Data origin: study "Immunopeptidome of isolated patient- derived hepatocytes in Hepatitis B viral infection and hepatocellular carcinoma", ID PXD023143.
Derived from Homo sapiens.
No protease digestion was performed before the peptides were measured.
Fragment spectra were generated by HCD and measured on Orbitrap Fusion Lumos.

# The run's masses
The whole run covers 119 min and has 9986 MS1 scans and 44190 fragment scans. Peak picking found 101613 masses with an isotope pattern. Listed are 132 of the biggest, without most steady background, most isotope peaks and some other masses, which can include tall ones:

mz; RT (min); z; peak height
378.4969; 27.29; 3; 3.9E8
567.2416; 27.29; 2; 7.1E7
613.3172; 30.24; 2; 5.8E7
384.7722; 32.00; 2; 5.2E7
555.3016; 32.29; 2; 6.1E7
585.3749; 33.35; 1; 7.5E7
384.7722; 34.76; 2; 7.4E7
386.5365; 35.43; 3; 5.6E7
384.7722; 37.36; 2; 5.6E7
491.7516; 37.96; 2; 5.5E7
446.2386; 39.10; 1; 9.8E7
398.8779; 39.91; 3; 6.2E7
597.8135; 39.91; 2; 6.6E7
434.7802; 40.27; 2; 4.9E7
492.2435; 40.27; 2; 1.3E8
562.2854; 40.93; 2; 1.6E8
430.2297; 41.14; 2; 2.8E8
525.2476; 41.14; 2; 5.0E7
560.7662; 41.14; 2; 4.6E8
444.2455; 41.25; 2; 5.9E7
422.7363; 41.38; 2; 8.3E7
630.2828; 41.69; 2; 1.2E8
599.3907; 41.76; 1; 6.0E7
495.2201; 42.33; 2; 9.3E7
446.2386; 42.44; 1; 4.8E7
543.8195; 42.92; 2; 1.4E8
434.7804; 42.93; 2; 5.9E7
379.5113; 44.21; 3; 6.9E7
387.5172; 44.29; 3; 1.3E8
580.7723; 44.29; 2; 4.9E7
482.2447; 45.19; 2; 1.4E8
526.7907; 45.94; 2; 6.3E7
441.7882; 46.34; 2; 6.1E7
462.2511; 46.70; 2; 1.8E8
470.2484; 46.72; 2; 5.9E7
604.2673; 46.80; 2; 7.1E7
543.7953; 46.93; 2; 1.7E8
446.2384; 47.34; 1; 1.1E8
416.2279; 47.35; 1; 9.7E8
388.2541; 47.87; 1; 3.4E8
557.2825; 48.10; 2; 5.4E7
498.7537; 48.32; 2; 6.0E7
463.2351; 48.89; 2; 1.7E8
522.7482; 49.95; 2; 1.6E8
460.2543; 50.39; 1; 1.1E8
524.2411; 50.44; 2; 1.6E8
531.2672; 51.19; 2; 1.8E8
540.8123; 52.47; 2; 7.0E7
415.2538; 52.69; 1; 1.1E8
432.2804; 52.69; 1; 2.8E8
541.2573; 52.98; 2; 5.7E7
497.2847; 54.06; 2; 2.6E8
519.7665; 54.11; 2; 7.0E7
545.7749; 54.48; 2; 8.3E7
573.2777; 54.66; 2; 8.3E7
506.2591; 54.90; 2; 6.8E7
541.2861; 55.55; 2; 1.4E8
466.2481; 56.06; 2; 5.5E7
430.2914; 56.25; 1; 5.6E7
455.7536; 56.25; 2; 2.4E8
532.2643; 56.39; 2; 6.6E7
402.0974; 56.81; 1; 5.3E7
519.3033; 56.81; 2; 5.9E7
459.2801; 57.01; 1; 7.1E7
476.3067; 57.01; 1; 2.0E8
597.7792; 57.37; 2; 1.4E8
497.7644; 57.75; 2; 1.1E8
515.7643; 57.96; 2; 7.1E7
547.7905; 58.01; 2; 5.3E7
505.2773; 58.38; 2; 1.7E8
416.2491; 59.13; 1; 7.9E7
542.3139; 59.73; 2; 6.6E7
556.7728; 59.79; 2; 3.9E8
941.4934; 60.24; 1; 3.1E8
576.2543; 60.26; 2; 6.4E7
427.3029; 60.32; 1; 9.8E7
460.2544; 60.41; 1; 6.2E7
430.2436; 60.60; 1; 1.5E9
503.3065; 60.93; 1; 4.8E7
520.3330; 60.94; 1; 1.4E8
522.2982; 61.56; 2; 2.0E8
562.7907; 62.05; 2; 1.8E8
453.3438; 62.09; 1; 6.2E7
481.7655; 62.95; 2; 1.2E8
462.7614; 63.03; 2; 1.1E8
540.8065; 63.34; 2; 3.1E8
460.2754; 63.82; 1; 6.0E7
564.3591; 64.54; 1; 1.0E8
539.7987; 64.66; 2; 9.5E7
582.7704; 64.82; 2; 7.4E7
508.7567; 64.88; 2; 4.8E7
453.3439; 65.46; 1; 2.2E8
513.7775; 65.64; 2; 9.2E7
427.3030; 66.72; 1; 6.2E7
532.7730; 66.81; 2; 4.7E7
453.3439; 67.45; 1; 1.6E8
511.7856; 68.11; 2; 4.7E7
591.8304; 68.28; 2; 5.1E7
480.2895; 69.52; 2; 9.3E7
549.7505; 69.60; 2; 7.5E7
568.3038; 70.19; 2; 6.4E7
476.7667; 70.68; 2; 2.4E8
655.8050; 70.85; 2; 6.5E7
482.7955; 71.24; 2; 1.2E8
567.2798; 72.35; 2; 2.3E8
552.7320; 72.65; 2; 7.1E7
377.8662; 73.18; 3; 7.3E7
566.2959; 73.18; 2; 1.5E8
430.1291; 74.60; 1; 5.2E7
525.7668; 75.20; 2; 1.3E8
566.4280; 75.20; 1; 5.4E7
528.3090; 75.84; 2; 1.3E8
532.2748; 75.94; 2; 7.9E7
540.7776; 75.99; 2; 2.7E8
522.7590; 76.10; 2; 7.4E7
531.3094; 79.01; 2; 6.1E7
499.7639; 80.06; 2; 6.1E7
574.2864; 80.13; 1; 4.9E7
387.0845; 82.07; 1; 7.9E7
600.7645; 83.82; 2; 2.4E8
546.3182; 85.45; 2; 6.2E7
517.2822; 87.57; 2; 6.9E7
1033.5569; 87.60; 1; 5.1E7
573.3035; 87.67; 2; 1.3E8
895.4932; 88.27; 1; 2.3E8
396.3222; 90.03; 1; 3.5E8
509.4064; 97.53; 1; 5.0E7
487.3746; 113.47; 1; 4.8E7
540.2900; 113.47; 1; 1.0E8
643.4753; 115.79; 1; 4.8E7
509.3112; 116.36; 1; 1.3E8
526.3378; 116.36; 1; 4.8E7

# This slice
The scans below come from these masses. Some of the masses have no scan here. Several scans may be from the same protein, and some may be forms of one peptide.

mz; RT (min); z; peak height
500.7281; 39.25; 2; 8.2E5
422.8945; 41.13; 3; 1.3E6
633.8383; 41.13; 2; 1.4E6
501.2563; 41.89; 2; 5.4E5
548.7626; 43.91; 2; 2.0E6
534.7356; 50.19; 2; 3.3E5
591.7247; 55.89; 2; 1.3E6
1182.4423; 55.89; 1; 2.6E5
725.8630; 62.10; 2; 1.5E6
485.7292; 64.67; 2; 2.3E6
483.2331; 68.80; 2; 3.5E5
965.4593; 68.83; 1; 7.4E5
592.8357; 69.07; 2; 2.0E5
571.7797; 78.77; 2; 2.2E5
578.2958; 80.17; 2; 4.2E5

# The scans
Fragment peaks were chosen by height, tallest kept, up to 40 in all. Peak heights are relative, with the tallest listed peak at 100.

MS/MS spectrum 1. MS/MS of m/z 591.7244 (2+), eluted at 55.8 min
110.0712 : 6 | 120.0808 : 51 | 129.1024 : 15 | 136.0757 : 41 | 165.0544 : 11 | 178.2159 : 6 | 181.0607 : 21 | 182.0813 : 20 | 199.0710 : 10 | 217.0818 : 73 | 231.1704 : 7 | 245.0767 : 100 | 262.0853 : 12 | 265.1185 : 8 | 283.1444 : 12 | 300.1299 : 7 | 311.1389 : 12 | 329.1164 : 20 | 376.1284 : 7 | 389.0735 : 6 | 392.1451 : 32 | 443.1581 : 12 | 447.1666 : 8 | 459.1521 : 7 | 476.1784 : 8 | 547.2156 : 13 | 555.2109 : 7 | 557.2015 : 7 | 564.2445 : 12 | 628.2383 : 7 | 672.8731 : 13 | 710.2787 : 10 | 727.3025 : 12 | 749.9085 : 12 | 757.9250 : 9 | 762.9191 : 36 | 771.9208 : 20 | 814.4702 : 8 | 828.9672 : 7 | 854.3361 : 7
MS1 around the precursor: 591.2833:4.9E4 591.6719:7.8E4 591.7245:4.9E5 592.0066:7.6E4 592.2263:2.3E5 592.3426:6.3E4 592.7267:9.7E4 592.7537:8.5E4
Possible identities:
1) DEFYANNM[Oxidation]Y (prob. 0.99)
Fragment annotation: 182.0813 = y1; 329.1164 = y2; 443.1581 = y3; 557.2015 = y4; 628.2383 = y5; 245.0767 = b2; 392.1451 = b3; 555.2109 = b4; 854.3361 = b7; 265.1185 = y2-CH4SO; 564.2445 = y5-CH4SO; 727.3025 = y6-CH4SO; 217.0818 = a2; 262.0853 = int(NM[Oxidation]); 283.1444 = int(FY-CO); 300.1299 = int(ANN); 311.1389 = int(FY); 376.1284 = int(NNM[Oxidation]); 447.1666 = int(ANNM[Oxidation]); 120.0808 = F immonium; 136.0757 = Y immonium

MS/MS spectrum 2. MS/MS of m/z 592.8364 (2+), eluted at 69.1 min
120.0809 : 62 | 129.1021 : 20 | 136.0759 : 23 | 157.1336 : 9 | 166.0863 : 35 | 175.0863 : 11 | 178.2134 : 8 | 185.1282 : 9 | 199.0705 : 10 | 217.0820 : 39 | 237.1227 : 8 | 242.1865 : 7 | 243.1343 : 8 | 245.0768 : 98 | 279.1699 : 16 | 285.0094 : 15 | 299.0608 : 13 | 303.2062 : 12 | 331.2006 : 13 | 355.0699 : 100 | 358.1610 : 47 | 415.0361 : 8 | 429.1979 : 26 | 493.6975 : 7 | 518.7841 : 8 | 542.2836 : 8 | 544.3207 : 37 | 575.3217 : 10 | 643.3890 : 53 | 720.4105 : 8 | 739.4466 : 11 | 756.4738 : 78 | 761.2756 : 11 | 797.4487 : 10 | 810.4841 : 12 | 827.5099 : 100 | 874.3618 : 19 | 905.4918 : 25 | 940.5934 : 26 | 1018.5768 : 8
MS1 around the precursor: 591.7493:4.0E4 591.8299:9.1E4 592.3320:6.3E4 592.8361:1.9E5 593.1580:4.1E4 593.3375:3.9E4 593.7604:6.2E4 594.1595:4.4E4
Possible identities:
1) DELALVRQQL (prob. 0.99)
Fragment annotation: 544.3207 = y4; 643.3890 = y5; 756.4738 = y6; 827.5099 = y7; 940.5934 = y8; 245.0768 = b2; 358.1610 = b3; 429.1979 = b4; 542.2836 = b5; 797.4487 = b7; 243.1343 = y2-NH3; 739.4466 = y6-NH3; 810.4841 = y7-NH3; 217.0820 = a2; 157.1336 = int(LA-CO); 185.1282 = int(LA)

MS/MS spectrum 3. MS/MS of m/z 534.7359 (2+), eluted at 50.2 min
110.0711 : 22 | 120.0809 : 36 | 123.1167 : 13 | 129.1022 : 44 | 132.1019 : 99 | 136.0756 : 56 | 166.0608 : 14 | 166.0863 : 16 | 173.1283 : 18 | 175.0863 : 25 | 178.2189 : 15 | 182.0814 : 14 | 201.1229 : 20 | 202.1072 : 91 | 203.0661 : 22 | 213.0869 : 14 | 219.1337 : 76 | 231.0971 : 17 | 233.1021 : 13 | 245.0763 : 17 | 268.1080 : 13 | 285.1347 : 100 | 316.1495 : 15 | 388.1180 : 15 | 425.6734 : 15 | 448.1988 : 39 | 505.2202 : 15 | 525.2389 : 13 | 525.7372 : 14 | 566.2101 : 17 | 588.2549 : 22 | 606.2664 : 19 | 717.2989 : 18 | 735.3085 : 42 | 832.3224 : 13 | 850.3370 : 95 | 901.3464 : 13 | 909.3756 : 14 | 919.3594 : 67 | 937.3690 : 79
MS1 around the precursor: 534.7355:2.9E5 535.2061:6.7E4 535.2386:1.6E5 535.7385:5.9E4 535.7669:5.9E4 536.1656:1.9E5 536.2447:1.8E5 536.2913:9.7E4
Possible identities:
1) FHYGTEDSL (prob. 0.99)
Fragment annotation: 132.1019 = y1; 219.1337 = y2; 285.1347 = b2; 448.1988 = b3; 505.2202 = b4; 606.2664 = b5; 735.3085 = b6; 850.3370 = b7; 425.6734 = b7++; 937.3690 = b8; 201.1229 = y2-H2O; 316.1495 = y3-H2O; 588.2549 = b5-H2O; 717.2989 = b6-H2O; 832.3224 = b7-H2O; 919.3594 = b8-H2O; 909.3756 = a8; 203.0661 = int(DS); 213.0869 = int(TE-H2O); 231.0971 = int(TE); 245.0763 = int(ED); 110.0711 = H immonium; 120.0809 = F immonium; 136.0756 = Y immonium

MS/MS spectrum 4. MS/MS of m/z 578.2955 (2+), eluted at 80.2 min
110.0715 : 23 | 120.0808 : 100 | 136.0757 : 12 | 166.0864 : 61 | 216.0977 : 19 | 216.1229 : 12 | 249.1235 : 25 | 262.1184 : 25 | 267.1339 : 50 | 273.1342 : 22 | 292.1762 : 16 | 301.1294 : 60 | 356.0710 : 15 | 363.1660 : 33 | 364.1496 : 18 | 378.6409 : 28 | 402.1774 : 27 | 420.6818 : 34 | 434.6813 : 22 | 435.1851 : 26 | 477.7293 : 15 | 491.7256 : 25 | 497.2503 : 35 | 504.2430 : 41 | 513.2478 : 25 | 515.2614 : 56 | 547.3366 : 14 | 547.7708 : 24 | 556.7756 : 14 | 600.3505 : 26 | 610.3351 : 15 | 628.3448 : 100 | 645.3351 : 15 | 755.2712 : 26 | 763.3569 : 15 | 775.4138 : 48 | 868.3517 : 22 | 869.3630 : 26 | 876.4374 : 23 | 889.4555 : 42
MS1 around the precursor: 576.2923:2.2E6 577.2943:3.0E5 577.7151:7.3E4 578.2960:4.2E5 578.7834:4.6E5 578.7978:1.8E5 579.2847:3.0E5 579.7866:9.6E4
Possible identities:
1) HYTIIFNTF (prob. 0.99)
Fragment annotation: 166.0864 = y1; 267.1339 = y2; 301.1294 = b2; 402.1774 = b3; 515.2614 = b4; 628.3448 = b5; 775.4138 = b6; 889.4555 = b7; 249.1235 = y2-H2O; 363.1660 = y3-H2O; 364.1496 = y3-NH3; 497.2503 = b4-H2O; 610.3351 = b5-H2O; 273.1342 = a2; 600.3505 = a5; 216.0977 = int(NT); 262.1184 = int(FN); 110.0715 = H immonium; 120.0808 = F immonium; 136.0757 = Y immonium

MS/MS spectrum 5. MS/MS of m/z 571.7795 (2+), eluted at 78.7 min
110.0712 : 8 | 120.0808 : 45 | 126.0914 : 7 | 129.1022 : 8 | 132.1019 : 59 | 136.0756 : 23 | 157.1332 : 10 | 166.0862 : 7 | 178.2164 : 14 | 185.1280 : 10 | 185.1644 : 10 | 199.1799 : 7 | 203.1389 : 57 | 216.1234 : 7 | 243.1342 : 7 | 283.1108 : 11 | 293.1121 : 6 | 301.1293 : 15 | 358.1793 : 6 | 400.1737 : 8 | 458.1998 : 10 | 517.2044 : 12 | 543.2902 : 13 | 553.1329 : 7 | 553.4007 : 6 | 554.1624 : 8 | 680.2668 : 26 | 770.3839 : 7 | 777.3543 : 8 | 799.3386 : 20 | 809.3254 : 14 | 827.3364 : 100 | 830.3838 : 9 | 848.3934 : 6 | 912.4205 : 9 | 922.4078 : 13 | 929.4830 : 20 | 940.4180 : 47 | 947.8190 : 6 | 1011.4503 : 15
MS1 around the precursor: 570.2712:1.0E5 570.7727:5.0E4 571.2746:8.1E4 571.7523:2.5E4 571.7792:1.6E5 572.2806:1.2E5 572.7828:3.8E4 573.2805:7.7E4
Possible identities:
1) YHSEYFLAL (prob. 0.99)
Fragment annotation: 132.1019 = y1; 203.1389 = y2; 301.1293 = b2; 517.2044 = b4; 680.2668 = b5; 827.3364 = b6; 940.4180 = b7; 1011.4503 = b8; 185.1280 = y2-H2O; 809.3254 = b6-H2O; 922.4078 = b7-H2O; 799.3386 = a6; 912.4205 = a7; 293.1121 = int(EY); 110.0712 = H immonium; 120.0808 = F immonium; 136.0756 = Y immonium

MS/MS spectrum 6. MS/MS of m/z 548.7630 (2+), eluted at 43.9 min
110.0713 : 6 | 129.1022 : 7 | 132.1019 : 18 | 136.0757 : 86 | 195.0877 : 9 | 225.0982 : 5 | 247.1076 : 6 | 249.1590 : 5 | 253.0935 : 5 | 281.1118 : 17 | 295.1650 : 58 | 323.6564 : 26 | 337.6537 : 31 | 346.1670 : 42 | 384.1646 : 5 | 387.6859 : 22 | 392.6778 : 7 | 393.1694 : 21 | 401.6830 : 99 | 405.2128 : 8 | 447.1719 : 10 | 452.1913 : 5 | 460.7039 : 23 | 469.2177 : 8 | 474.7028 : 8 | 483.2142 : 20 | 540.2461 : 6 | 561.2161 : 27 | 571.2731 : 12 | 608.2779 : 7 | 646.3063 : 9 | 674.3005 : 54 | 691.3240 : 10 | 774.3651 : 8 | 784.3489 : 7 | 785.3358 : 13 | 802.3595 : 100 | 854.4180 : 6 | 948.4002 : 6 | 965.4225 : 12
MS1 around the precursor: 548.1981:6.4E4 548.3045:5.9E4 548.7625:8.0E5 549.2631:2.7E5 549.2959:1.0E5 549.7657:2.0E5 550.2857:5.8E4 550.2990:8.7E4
Possible identities:
1) GHDHNLQYL (prob. 0.99)
Fragment annotation: 132.1019 = y1; 295.1650 = y2; 195.0877 = b2; 447.1719 = b4; 561.2161 = b5; 281.1118 = b5++; 674.3005 = b6; 337.6537 = b6++; 802.3595 = b7; 401.6830 = b7++; 965.4225 = b8; 483.2142 = b8++; 405.2128 = y3-H2O; 784.3489 = b7-H2O; 785.3358 = b7-NH3; 392.6778 = b7-H2O++; 393.1694 = b7-NH3++; 948.4002 = b8-NH3; 474.7028 = b8-NH3++; 646.3063 = a6; 774.3651 = a7; 540.2461 = precursor-NH3++; 225.0982 = int(HD-CO); 253.0935 = int(HD); 110.0713 = H immonium; 136.0757 = Y immonium

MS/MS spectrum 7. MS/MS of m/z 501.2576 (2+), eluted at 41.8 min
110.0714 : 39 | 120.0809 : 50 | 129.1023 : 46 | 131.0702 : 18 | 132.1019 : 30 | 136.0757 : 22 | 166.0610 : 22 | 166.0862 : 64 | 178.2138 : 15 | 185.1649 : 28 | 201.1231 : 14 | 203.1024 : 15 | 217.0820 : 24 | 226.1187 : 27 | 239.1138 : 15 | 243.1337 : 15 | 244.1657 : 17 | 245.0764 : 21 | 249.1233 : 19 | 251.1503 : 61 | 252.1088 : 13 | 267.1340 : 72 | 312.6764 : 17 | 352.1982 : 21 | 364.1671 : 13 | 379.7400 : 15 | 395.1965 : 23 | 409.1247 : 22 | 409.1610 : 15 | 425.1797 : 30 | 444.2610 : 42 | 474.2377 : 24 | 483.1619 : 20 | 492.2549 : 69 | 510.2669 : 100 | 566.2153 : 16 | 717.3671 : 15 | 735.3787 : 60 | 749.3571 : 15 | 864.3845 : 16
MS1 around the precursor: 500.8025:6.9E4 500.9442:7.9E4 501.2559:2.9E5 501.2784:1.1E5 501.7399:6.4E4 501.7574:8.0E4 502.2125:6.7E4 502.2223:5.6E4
Possible identities:
1) IHTSAPQTF (prob. 0.99)
Fragment annotation: 166.0862 = y1; 267.1340 = y2; 395.1965 = y3; 251.1503 = b2; 352.1982 = b3; 510.2669 = b5; 735.3787 = b7; 249.1233 = y2-H2O; 474.2377 = y4-H2O; 717.3671 = b7-H2O; 226.1187 = int(PQ); 239.1138 = int(HT); 110.0714 = H immonium; 120.0809 = F immonium

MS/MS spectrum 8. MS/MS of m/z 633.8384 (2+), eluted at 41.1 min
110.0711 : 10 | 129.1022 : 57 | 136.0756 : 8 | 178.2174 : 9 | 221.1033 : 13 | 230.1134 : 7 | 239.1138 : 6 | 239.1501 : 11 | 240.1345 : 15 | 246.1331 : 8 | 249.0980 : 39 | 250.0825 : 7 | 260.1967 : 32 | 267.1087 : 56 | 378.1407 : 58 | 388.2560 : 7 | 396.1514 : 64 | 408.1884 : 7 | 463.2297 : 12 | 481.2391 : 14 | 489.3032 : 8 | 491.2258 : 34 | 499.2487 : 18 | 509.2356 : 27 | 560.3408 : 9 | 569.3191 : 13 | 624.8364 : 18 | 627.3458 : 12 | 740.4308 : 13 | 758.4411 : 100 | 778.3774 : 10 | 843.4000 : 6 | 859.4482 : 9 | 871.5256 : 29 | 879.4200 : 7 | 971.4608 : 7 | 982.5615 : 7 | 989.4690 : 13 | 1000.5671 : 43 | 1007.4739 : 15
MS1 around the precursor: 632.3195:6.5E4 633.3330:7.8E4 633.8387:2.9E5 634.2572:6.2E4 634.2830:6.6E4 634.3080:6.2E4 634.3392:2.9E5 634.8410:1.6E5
Possible identities:
1) EHELPTATQKL (prob. 0.99)
Fragment annotation: 260.1967 = y2; 388.2560 = y3; 489.3032 = y4; 560.3408 = y5; 758.4411 = y7; 871.5256 = y8; 1000.5671 = y9; 569.3191 = y10++; 267.1087 = b2; 396.1514 = b3; 509.2356 = b4; 778.3774 = b7; 879.4200 = b8; 1007.4739 = b9; 740.4308 = y7-H2O; 982.5615 = y9-H2O; 249.0980 = b2-H2O; 378.1407 = b3-H2O; 491.2258 = b4-H2O; 989.4690 = b9-H2O; 239.1138 = a2; 481.2391 = a4; 624.8364 = precursor-H2O++; 230.1134 = int(TQ); 499.2487 = int(PTATQ); 627.3458 = int(PTATQK); 110.0711 = H immonium

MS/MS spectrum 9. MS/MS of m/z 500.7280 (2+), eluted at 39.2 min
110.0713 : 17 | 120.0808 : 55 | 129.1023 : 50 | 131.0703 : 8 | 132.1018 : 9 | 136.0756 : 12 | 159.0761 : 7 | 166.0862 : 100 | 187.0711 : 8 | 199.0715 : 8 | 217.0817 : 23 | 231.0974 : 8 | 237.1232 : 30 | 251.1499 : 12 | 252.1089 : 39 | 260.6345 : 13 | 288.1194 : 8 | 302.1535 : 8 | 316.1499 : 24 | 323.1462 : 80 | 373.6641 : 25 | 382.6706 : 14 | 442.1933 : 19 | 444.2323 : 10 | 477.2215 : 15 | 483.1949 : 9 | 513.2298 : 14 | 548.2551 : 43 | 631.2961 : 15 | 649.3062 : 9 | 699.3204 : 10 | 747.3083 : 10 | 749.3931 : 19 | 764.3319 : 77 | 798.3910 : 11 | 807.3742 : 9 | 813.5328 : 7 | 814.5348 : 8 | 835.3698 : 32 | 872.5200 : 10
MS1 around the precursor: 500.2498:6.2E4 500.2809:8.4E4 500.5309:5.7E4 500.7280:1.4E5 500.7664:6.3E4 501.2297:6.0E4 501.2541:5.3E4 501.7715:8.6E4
Possible identities:
1) NHAPGATDAF (prob. 0.99)
Fragment annotation: 166.0862 = y1; 237.1232 = y2; 252.1089 = b2; 323.1462 = b3; 477.2215 = b5; 548.2551 = b6; 649.3062 = b7; 764.3319 = b8; 382.6706 = b8++; 835.3698 = b9; 631.2961 = b7-H2O; 316.1499 = b7-H2O++; 747.3083 = b8-NH3; 373.6641 = b8-H2O++; 807.3742 = a9; 159.0761 = int(DA-CO); 187.0711 = int(DA); 199.0715 = int(TD-H2O); 217.0817 = int(TD); 288.1194 = int(ATD); 442.1933 = int(PGATD); 513.2298 = int(PGATDA); 110.0713 = H immonium; 120.0808 = F immonium

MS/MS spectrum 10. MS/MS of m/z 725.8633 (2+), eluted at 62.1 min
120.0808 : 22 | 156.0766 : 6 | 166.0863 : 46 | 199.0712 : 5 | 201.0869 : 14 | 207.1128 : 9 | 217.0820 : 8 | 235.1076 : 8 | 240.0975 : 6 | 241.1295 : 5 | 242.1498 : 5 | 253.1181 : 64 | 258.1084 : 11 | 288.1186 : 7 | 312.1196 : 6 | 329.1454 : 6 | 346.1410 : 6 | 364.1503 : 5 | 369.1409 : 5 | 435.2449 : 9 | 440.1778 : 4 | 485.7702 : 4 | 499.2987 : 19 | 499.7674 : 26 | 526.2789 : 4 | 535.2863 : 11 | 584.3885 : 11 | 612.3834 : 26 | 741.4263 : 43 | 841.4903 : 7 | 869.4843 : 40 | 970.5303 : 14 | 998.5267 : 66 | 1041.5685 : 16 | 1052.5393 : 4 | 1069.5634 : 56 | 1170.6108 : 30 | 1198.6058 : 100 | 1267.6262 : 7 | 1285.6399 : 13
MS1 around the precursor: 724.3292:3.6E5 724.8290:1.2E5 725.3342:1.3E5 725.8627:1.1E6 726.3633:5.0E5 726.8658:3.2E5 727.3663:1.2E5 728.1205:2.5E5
Possible identities:
1) TRLQLEQEAESF (prob. 0.99)
Fragment annotation: 166.0863 = y1; 253.1181 = y2; 499.2987 = b4; 612.3834 = b5; 741.4263 = b6; 869.4843 = b7; 435.2449 = b7++; 998.5267 = b8; 499.7674 = b8++; 1069.5634 = b9; 535.2863 = b9++; 1198.6058 = b10; 1285.6399 = b11; 235.1076 = y2-H2O; 364.1503 = y3-H2O; 241.1295 = b2-NH3; 1052.5393 = b9-NH3; 526.2789 = b9-H2O++; 1267.6262 = b11-H2O; 584.3885 = a5; 841.4903 = a7; 970.5303 = a8; 1041.5685 = a9; 1170.6108 = a10; 199.0712 = int(ES-H2O); 201.0869 = int(EA); 217.0820 = int(ES); 240.0975 = int(EQ-H2O); 242.1498 = int(LQ); 258.1084 = int(EQ); 288.1186 = int(AES); 329.1454 = int(QEA); 120.0808 = F immonium

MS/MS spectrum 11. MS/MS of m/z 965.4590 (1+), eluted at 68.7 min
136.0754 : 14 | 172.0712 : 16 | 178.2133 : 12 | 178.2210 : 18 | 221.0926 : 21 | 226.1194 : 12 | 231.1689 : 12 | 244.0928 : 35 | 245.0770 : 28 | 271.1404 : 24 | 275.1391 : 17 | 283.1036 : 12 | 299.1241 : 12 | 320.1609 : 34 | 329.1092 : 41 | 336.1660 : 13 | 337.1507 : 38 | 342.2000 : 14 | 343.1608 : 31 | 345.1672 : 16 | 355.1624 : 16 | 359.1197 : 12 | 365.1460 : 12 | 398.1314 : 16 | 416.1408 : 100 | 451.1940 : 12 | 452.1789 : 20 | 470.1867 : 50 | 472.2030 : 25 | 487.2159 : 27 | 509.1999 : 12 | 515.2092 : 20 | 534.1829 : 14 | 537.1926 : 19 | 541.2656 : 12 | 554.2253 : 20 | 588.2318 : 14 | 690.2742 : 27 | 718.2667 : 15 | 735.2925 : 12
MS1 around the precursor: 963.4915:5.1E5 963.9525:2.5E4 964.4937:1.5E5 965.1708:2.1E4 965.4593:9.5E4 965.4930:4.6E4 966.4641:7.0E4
Possible identities:
1) DENGVGYVL (prob. 0.99)
Fragment annotation: 231.1689 = y2; 245.0770 = b2; 359.1197 = b3; 416.1408 = b4; 515.2092 = b5; 735.2925 = b7; 398.1314 = b4-H2O; 554.2253 = b6-H2O; 718.2667 = b7-NH3; 487.2159 = a5; 271.1404 = int(NGV); 320.1609 = int(VGY); 136.0754 = Y immonium

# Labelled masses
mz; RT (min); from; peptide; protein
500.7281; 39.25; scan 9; NHAPGATDAF; DNAJB14
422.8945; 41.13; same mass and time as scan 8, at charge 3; EHELPTATQKL; PPP1R21
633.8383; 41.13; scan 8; EHELPTATQKL; PPP1R21
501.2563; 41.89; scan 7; IHTSAPQTF; SEC23IP
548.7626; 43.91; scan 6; GHDHNLQYL; ACP5
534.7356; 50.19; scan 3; FHYGTEDSL; ACP5
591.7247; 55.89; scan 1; DEFYANNM[Oxidation]Y; VPS45
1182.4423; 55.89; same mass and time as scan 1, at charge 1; DEFYANNM[Oxidation]Y; VPS45
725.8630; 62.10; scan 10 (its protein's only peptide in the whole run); TRLQLEQEAESF; CSRNP1 (rests on one peptide)
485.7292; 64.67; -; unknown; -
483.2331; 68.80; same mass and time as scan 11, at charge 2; DENGVGYVL; ACP5
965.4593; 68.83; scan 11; DENGVGYVL; ACP5
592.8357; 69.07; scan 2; DELALVRQQL; RRBP1
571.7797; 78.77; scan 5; YHSEYFLAL; ASCC3
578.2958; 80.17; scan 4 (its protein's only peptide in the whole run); HYTIIFNTF; ATP2B3 (or a close relative) (rests on one peptide)

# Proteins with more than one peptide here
- Scans 3, 6 and 11: 3 peptides of Tartrate-resistant acid phosphatase type 5 (ACP5, P13686). These scans cover residues 239-247, 249-257 and 281-289 of its 325 residues.